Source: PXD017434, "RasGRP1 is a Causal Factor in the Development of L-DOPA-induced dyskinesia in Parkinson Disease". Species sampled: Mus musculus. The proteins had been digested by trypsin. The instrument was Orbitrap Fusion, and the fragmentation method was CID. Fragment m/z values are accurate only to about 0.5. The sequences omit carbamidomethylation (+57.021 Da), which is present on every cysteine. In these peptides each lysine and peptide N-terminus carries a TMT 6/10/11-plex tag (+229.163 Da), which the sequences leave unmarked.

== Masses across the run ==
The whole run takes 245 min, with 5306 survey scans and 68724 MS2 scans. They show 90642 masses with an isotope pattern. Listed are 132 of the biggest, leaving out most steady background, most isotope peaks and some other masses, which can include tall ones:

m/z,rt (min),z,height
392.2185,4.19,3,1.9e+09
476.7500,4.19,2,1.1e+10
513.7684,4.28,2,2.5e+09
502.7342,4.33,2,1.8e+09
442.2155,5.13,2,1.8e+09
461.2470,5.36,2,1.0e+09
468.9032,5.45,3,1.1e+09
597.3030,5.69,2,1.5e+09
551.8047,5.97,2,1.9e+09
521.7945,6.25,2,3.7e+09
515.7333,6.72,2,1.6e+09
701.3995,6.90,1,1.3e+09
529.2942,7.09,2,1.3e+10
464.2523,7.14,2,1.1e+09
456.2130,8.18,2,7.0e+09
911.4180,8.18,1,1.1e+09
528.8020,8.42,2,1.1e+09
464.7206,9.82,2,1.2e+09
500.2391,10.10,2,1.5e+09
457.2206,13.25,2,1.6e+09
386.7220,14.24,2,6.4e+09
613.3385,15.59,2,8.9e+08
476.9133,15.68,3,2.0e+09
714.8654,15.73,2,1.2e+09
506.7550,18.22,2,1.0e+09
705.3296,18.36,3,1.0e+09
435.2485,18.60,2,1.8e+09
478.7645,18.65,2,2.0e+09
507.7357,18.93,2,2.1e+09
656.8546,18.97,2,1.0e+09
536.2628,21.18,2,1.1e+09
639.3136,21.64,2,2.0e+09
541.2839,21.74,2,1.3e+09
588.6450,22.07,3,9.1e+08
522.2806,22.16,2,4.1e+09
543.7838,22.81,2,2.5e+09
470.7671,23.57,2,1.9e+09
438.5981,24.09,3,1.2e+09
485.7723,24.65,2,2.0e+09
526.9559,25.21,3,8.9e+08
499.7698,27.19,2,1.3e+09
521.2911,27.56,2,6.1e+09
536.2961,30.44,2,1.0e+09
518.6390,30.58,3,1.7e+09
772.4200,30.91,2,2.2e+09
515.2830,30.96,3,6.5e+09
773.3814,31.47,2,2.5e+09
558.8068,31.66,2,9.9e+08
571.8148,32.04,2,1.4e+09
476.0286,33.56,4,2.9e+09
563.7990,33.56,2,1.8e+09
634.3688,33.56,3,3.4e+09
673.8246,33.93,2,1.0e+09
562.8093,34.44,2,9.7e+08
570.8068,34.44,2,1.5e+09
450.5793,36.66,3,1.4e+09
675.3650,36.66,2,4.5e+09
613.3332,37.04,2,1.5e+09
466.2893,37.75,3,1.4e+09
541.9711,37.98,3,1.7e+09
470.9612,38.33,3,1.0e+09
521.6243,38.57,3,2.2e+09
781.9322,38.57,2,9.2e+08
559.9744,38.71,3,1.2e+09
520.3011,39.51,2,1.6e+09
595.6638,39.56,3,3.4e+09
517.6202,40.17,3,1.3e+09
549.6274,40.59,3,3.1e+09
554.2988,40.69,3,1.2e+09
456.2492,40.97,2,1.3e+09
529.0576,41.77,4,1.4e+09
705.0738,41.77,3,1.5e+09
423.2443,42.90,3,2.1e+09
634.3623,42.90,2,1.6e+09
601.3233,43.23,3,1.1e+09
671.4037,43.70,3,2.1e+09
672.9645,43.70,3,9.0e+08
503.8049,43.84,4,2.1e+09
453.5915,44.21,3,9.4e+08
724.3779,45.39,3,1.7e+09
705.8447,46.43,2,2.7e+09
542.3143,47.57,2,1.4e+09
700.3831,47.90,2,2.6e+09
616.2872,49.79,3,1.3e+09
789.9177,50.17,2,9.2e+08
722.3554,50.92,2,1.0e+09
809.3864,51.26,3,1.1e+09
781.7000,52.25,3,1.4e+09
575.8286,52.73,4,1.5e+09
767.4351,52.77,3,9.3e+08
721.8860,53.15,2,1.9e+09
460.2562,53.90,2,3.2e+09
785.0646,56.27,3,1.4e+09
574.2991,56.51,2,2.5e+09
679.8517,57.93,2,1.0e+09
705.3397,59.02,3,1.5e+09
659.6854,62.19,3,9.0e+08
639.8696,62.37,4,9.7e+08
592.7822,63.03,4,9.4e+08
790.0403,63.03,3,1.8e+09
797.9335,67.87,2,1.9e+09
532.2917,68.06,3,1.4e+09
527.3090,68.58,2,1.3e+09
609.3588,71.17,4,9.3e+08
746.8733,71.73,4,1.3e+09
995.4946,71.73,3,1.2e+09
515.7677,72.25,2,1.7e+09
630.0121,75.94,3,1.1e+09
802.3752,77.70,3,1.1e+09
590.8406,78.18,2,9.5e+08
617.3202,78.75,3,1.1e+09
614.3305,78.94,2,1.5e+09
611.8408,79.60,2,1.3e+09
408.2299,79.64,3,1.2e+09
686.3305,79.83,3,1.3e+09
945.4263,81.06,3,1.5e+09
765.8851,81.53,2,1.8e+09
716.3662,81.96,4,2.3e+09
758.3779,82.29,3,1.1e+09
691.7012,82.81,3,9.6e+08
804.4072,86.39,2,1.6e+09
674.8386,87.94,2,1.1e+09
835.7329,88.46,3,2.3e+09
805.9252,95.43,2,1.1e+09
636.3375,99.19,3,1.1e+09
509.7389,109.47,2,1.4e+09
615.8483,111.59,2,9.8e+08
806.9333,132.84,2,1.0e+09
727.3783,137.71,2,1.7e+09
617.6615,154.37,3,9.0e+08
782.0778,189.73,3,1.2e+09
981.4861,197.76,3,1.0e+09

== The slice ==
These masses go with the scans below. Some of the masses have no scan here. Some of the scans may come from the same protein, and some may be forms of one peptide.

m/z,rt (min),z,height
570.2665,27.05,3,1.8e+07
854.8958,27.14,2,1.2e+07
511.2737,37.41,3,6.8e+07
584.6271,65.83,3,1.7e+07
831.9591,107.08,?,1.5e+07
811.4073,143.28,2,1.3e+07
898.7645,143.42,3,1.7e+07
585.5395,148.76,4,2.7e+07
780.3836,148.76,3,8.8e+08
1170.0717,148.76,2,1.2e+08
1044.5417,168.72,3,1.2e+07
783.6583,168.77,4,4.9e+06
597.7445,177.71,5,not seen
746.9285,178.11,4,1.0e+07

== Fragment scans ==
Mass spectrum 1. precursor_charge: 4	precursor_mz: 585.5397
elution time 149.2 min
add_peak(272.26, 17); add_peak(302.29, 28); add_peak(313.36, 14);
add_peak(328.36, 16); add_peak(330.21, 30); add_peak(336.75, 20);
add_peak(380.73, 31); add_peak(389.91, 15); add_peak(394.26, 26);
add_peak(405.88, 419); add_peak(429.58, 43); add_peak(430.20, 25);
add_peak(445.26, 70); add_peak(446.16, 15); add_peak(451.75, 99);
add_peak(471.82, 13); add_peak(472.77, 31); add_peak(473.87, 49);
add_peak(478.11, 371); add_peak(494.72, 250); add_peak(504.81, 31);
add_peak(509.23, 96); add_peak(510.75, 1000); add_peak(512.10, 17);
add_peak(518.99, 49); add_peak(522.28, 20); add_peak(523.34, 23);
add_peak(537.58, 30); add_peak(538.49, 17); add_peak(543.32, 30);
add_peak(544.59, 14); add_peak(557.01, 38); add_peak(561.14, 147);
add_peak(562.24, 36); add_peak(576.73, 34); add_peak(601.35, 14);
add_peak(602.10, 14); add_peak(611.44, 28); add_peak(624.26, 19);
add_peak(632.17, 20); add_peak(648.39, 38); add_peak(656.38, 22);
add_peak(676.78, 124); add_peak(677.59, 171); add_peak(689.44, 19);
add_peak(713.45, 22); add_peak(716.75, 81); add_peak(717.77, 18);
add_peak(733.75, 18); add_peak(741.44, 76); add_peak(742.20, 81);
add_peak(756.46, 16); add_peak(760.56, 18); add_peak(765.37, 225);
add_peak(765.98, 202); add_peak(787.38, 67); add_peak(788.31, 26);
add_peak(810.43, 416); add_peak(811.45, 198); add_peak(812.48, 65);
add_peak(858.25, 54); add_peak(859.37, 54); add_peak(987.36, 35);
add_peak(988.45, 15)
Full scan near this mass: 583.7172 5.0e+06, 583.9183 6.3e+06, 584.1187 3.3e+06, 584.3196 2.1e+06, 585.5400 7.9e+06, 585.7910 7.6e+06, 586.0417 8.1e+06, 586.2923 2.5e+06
Peak annotations: y5 at 509.23, y6 at 656.38, y7 at 713.45, y8 at 810.43, y8^2 at 405.88, y10^2 at 648.39, y11^2 at 676.78, y11^3 at 451.75, y12^2 at 741.44, b4 at 787.38, b5 at 858.25, b6 at 987.36, b9-H3PO4^2 at 716.75, b9^2 or b10-H3PO4^2 at 765.37, prec-H3PO4^4 at 561.14, b4 isotope at 788.31, y8 isotope at 811.45, b6 isotope at 988.45
Peptide: FS(ph)WGAEGQKPGFGYGGR
Estimated probability: 0.99
Runners-up: none in contention
From: Isoform 4 of Myelin basic protein (Mbp, P04370-4) (or a close relative)

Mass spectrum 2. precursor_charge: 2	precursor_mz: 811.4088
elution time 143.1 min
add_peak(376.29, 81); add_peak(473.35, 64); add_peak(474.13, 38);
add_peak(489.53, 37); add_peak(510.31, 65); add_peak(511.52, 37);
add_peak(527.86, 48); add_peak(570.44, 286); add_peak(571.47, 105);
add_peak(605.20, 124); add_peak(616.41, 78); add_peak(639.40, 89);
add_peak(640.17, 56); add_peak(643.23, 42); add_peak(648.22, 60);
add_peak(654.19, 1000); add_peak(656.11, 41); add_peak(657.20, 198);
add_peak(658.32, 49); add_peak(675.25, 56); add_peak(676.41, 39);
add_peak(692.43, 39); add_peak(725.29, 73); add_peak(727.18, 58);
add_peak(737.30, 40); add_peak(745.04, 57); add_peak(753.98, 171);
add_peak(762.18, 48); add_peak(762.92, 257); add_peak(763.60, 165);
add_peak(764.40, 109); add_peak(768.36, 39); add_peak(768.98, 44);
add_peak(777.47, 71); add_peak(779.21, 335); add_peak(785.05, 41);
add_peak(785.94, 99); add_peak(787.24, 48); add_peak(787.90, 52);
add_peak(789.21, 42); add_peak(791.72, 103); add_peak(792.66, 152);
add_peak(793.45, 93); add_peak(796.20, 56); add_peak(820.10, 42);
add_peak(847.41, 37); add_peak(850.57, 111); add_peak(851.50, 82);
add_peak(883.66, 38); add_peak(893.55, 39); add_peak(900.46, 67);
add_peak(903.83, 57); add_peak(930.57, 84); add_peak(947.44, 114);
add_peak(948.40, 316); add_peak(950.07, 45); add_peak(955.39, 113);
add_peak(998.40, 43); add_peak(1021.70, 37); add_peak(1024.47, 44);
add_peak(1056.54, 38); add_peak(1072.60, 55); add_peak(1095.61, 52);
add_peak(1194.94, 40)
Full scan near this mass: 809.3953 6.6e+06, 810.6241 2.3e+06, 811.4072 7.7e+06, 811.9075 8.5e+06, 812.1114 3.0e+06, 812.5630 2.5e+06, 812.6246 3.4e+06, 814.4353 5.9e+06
Peak annotations: none made
Peptide: unassigned

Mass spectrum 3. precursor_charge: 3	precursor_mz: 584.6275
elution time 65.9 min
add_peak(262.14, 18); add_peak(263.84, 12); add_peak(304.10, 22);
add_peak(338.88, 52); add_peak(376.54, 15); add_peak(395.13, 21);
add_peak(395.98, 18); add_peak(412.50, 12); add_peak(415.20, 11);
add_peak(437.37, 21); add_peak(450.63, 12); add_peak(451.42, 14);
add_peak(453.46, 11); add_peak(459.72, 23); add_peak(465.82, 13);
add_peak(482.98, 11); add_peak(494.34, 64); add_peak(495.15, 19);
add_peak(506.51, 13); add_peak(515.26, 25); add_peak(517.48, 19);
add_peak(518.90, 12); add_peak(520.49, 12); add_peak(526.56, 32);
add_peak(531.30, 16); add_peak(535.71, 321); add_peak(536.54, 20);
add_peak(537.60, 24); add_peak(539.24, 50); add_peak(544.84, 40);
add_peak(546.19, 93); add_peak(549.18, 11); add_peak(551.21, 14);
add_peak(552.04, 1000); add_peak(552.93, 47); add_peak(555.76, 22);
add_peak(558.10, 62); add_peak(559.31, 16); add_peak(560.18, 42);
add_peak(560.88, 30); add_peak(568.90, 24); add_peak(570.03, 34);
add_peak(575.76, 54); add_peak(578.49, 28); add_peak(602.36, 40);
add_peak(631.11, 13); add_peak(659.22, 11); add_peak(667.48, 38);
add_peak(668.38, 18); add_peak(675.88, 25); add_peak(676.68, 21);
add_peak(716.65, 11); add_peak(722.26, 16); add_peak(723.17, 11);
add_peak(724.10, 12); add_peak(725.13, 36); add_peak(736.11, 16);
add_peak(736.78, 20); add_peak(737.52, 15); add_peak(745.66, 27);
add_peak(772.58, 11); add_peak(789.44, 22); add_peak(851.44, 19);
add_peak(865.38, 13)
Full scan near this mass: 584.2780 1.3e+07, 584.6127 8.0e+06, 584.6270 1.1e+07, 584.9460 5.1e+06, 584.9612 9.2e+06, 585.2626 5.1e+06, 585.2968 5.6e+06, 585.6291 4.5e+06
Peak annotations: y2 at 304.10, b3 at 539.24, b6^2 at 459.72, b7-H3PO4^2 at 494.34, b10-H3PO4^2 at 675.88, prec-H3PO4^3 at 552.04
Peptide: VPLHLES(ph)PHEER
Estimated probability: 0.99
Runners-up: none in contention
From: Diacylglycerol kinase eta (Dgkh, D3YXJ0)

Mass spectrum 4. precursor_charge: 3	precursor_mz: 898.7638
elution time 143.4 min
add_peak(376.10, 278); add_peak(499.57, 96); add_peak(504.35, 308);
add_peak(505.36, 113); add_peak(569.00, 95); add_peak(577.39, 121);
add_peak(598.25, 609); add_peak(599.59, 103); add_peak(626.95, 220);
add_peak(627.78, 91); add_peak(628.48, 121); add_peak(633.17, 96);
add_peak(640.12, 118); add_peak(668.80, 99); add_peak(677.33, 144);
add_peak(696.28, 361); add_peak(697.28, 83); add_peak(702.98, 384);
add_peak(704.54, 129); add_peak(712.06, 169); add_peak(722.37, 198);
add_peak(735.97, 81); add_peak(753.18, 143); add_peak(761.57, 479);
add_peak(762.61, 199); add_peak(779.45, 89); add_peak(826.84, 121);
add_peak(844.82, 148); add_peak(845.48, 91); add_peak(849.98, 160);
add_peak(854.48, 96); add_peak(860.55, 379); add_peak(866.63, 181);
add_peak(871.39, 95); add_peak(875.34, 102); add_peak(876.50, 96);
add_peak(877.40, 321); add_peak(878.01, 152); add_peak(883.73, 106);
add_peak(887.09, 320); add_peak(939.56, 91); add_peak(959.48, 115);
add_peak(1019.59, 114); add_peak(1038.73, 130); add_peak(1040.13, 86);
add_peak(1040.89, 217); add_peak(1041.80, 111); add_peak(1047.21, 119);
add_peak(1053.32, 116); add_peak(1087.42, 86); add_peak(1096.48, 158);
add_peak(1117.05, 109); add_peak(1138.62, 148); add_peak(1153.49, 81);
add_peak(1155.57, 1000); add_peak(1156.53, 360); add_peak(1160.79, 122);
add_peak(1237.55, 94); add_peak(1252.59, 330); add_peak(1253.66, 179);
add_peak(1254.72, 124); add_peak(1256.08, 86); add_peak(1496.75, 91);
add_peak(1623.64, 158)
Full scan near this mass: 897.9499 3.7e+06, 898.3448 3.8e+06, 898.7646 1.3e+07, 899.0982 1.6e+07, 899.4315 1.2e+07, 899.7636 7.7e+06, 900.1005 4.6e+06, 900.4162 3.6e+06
Peak annotations: y1 at 376.10, y2 at 504.35, y3 at 633.17, y5 at 877.40, y7 at 1155.57, b4 at 696.28, b8 at 1096.48, b9 at 1153.49, b10 at 1252.59, b10^2 at 626.95, b11^2 at 677.33, y8-NH3 at 1237.55, b4-H3PO4 at 598.25, b11-H3PO4^2 at 628.48, b12-H2O^2 at 712.06, b13-H2O^2 at 761.57, b15-H3PO4^2 at 860.55, b18-H3PO4^2 at 1047.21, y2 isotope at 505.36, b4 isotope at 697.28, y7 isotope at 1156.53, b10 isotope at 1253.66
Peptide: SLS(ph)VPTDSGVTSVDYDEEQK
Estimated probability: 0.60
Runners-up: S(ph)LSVPTDSGVTSVDYDEEQK (0.40)
From: NHS-like protein 2 (Nhsl2, B1AXH1)

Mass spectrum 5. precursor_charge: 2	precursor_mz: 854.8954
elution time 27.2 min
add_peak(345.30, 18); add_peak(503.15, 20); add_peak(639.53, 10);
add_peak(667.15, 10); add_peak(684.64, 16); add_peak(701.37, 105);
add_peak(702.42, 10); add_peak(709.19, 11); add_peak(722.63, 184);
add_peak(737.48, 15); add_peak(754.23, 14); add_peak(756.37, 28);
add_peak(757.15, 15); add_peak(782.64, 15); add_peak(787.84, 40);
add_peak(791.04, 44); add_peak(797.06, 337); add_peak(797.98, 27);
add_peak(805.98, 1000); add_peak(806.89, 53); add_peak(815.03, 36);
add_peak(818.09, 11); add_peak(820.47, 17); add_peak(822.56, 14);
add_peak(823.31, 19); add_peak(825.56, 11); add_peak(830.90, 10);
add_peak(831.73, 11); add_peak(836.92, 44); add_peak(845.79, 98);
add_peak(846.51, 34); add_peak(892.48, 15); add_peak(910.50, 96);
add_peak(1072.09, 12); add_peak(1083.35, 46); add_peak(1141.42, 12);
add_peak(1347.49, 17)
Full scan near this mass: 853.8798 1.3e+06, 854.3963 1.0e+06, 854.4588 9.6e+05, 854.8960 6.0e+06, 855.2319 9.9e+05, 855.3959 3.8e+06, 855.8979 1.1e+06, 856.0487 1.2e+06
Peak annotations: y7 at 701.37, b7-H3PO4 at 910.50, prec-H3PO4^2 at 805.98, prec-H2O^2 at 845.79, y7 isotope at 702.42
Peptide: DQGHSSS(ph)PTGSLAR
Estimated probability: 0.70
Runners-up: DQGHSS(ph)SPTGSLAR (0.15); other (0.15)
From: NHS-like protein 2 (Nhsl2, B1AXH1)

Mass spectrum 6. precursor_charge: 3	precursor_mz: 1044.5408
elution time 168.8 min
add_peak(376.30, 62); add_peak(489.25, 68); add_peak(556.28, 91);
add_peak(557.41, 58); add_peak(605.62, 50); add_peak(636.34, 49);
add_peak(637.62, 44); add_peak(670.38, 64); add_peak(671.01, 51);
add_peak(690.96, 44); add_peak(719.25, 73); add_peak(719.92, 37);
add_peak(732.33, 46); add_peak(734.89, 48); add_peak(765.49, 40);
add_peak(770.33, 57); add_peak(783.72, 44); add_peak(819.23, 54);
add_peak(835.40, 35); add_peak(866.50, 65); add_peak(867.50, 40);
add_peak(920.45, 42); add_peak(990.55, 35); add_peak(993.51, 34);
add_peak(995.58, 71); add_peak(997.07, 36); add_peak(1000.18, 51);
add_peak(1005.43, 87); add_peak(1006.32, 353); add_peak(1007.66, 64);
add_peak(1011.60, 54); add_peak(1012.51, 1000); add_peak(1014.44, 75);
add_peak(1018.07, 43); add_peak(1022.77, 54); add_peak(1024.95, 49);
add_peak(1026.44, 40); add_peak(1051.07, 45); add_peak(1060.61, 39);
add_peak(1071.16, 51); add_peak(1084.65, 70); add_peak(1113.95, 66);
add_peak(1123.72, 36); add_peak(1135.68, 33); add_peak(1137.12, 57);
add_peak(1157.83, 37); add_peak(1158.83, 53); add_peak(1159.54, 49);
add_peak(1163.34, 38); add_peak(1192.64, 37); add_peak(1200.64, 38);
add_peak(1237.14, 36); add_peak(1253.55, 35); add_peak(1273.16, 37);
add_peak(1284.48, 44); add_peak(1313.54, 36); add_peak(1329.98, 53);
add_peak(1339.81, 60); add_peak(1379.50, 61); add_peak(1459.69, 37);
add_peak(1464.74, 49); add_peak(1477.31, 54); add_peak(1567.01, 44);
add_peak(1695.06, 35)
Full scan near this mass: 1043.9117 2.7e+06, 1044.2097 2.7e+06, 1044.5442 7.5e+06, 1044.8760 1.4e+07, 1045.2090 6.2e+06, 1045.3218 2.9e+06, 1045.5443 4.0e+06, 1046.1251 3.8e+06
Peak annotations: y1 at 376.30, y3 at 636.34, y4 at 765.49, y5 at 866.50, y6 at 995.58, y7 at 1123.72, b13^2 at 1005.43, b6-NH3 at 1192.64, b6-H3PO4^2 at 556.28, b8-H3PO4 at 1339.81, b8-H3PO4^2 at 670.38, b15-H3PO4^2 at 1084.65, b18-H3PO4^2 at 1273.16, b19-H3PO4^2 at 1329.98
Peptide: LKS(ph)LNDLDQANEEQETEFLK
Estimated probability: 0.99
Runners-up: none in contention
From: Janus kinase and microtubule interacting protein 2 (Jakmip2, D3YXK0)

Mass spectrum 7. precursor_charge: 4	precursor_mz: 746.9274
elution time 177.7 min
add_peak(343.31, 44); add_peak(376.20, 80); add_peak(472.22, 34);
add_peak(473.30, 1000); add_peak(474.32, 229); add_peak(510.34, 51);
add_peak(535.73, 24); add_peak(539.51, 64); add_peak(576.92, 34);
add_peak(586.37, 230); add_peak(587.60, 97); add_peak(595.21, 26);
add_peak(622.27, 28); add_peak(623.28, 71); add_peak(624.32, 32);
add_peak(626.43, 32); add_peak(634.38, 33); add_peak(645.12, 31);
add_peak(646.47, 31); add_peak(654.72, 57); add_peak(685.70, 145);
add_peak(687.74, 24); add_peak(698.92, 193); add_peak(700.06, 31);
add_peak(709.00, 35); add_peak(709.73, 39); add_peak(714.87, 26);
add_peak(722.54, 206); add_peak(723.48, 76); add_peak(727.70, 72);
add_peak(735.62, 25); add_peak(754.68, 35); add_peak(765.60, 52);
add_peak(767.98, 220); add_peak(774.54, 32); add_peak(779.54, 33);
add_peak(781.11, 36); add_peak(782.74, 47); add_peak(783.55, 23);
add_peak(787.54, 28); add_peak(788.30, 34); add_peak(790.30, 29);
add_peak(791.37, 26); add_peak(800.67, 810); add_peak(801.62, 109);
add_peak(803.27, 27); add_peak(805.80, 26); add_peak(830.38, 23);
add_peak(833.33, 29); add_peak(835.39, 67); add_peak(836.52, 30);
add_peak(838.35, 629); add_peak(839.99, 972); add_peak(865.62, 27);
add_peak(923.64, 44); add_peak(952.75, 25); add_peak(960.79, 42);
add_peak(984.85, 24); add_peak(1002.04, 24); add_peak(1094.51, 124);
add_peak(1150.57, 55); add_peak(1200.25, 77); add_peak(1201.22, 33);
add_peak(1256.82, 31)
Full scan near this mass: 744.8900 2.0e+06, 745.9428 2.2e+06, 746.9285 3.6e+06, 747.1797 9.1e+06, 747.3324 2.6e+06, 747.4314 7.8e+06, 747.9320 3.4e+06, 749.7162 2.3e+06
Peak annotations: y1 at 376.20, y2 at 473.30, y3 at 586.37, y4 at 685.70, b16^2 at 1094.51, b18^2 at 1200.25, b8^2 or b9-H3PO4^2 at 698.92, prec-H3PO4^4 at 722.54, y2 isotope at 474.32
Peptide: SVS(ph)LVKDEPALPPEGELVLPK
Estimated probability: 0.65
Runners-up: S(ph)VSLVKDEPALPPEGELVLPK (0.35)
From: NHS-like protein 2 (Nhsl2, B1AXH1)

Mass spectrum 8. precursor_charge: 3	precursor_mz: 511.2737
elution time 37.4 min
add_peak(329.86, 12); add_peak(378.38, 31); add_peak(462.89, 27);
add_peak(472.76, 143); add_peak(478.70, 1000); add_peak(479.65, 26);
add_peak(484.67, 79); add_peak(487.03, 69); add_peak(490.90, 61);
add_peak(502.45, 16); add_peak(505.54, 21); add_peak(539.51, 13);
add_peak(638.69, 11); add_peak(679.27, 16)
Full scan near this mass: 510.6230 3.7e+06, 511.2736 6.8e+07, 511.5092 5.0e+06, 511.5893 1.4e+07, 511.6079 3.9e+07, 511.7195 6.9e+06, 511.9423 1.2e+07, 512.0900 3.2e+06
Peak annotations: y6 at 679.27, b3-H3PO4^2 at 378.38, b5-H3PO4^2 at 472.76, prec-H3PO4^3 at 478.70, prec-H2O^3 at 505.54
Peptide: KVS(ph)TSGQMR
Estimated probability: 0.65
Runners-up: KVSTS(ph)GQMR (0.15); KVST(ph)SGQMR (0.05)
From: Diacylglycerol kinase eta (Dgkh, D3YXJ0)

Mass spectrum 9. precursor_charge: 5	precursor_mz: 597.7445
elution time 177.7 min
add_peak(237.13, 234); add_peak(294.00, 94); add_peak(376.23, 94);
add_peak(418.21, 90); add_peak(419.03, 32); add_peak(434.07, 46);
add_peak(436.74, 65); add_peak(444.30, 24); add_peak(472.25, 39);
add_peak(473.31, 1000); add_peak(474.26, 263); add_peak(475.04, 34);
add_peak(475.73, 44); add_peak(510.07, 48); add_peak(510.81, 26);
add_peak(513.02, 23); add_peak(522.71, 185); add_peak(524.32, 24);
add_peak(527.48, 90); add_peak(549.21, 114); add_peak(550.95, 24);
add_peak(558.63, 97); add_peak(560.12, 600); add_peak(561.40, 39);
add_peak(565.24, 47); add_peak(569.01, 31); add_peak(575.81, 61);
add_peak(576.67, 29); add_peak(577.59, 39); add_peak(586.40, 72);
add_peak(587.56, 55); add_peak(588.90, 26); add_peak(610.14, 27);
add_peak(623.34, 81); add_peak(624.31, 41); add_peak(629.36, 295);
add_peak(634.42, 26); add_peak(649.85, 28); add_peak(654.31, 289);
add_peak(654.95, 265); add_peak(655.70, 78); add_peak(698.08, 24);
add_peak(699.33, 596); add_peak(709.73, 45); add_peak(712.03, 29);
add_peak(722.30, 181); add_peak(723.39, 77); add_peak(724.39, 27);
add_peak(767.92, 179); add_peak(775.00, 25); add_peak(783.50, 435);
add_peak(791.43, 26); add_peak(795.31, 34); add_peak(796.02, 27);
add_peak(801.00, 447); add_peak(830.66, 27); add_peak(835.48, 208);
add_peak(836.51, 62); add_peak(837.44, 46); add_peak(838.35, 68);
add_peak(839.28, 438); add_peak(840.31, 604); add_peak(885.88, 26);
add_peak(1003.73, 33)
Peak annotations: y1 at 376.23, y2 at 473.31, y2^2 at 237.13, y3 at 586.40, y3^2 at 294.00, y10^2 at 654.31, b8^2 at 699.33, b3-H2O at 565.24, b8-H3PO4^2 at 649.85, b12-H3PO4^2 or b11^2 at 839.28, y2 isotope at 474.26
Peptide: S(ph)VSLVKDEPALPPEGELVLPK
Estimated probability: 0.50
Runners-up: SVS(ph)LVKDEPALPPEGELVLPK (0.45)
From: NHS-like protein 2 (Nhsl2, B1AXH1)

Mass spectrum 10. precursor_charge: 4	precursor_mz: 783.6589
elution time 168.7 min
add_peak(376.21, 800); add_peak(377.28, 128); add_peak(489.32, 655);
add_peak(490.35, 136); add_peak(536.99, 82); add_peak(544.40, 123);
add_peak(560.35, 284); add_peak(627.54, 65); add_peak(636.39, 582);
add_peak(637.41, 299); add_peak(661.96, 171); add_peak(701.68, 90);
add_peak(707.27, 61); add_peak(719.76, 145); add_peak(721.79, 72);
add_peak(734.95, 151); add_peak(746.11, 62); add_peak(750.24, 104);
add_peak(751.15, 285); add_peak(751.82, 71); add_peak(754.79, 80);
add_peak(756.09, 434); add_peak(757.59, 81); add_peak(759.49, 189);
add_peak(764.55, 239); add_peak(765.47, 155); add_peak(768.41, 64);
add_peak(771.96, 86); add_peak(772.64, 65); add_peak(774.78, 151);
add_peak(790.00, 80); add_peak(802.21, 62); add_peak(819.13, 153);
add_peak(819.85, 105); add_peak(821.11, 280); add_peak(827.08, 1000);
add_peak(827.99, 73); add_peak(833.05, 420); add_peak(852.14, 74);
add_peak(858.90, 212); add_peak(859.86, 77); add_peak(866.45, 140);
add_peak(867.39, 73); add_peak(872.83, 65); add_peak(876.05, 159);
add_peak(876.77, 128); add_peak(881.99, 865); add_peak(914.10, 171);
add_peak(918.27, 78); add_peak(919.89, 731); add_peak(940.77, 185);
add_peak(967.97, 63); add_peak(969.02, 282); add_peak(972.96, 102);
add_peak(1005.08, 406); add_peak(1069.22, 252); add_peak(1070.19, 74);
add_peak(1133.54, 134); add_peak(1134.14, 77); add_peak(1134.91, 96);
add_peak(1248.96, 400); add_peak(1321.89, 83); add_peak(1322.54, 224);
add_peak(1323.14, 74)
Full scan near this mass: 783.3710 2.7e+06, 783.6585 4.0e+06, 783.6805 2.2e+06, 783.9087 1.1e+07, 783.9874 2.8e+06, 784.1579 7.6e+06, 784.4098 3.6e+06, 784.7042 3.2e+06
Same neutral mass as scan 6, in a different charge state and at about the same time. Shared peaks include that scan's b13^2, y1, y3, y4 and y5.
Peak annotations: y1 at 376.21, y2 at 489.32, y3 at 636.39, y4 at 765.47, y5 at 866.45, b7^2 at 661.96, b10^2 at 819.13, b11^2 at 876.05, b12^2 at 940.77, b13^2 at 1005.08, b14^2 at 1069.22, b17^2 at 1248.96, b11-H3PO4^2 at 827.08, b15^2 or y17^2 at 1133.54, b18^2 or b7 at 1322.54, prec-H3PO4^4 at 759.49, y1 isotope at 377.28, y2 isotope at 490.35, y3 isotope at 637.41
Peptide: LKS(ph)LNDLDQANEEQETEFLK
Estimated probability: 0.99
Runners-up: none in contention
From: Janus kinase and microtubule interacting protein 2 (Jakmip2, D3YXK0)

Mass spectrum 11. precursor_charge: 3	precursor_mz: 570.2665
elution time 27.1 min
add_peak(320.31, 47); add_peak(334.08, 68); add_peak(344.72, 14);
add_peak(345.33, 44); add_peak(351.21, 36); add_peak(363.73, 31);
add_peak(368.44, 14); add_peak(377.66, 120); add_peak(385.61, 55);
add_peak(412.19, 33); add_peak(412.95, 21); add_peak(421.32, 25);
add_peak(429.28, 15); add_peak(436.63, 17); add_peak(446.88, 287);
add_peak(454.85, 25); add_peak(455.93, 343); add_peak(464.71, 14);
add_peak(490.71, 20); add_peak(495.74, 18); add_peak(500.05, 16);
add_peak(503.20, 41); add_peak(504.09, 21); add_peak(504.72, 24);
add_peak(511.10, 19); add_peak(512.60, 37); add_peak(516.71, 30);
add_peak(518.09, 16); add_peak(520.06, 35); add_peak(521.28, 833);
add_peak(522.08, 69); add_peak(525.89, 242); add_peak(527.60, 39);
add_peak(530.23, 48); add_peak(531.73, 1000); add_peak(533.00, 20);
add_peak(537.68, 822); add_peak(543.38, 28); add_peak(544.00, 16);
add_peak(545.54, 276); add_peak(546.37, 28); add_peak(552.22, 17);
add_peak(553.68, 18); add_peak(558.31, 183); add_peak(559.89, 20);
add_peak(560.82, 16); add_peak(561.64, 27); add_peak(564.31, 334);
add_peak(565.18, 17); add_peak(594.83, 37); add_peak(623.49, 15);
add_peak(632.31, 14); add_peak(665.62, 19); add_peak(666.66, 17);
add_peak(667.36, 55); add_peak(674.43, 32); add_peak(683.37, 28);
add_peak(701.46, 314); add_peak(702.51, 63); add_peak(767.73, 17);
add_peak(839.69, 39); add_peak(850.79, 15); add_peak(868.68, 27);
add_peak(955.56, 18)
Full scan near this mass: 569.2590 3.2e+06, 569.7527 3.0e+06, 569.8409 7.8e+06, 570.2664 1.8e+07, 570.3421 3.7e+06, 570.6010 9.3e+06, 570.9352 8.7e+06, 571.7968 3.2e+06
Peak annotations: y5 at 503.20, y7 at 701.46, y7^2 at 351.21, b1 at 345.33, b3 at 530.23, b4 at 667.36, b5^2 at 377.66, b7-H3PO4^2 or y13^3 at 455.93, prec-H3PO4^3 at 537.68, prec-H2O^3 at 564.31, y7 isotope at 702.51
Peptide: DQGHSSS(ph)PTGSLAR
Estimated probability: 0.90
Runners-up: DQGHSS(ph)SPTGSLAR (0.05)
From: NHS-like protein 2 (Nhsl2, B1AXH1)

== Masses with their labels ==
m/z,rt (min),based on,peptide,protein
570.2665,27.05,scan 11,DQGHSSS(ph)PTGSLAR (site uncertain),Nhsl2
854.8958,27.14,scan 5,DQGHSSS(ph)PTGSLAR (site uncertain),Nhsl2
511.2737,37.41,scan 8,KVS(ph)TSGQMR (site uncertain),Dgkh
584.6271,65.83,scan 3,VPLHLES(ph)PHEER,Dgkh
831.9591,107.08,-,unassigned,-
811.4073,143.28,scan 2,unassigned,-
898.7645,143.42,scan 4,SLS(ph)VPTDSGVTSVDYDEEQK (site uncertain),Nhsl2
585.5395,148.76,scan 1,FS(ph)WGAEGQKPGFGYGGR,Mbp (or a close relative)
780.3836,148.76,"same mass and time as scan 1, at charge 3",FS(ph)WGAEGQKPGFGYGGR,Mbp (or a close relative)
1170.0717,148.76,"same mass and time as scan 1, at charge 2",FS(ph)WGAEGQKPGFGYGGR,Mbp (or a close relative)
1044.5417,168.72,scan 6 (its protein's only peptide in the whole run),LKS(ph)LNDLDQANEEQETEFLK,Jakmip2 (rests on one peptide)
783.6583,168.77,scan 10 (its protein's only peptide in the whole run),LKS(ph)LNDLDQANEEQETEFLK,Jakmip2 (rests on one peptide)
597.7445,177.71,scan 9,S(ph)VSLVKDEPALPPEGELVLPK (site uncertain),Nhsl2
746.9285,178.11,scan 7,SVS(ph)LVKDEPALPPEGELVLPK (site uncertain),Nhsl2

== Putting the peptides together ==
- Scans 3 and 8: 2 peptides of Diacylglycerol kinase eta (Dgkh, D3YXJ0). These scans cover residues 51-59 and 1061-1072 of its 1211 residues.
- Scans 4, 5, 7, 9 and 11: 3 peptides of NHS-like protein 2 (Nhsl2, B1AXH1). These scans cover residues 295-308, 497-516 and 573-593 of its 1219 residues.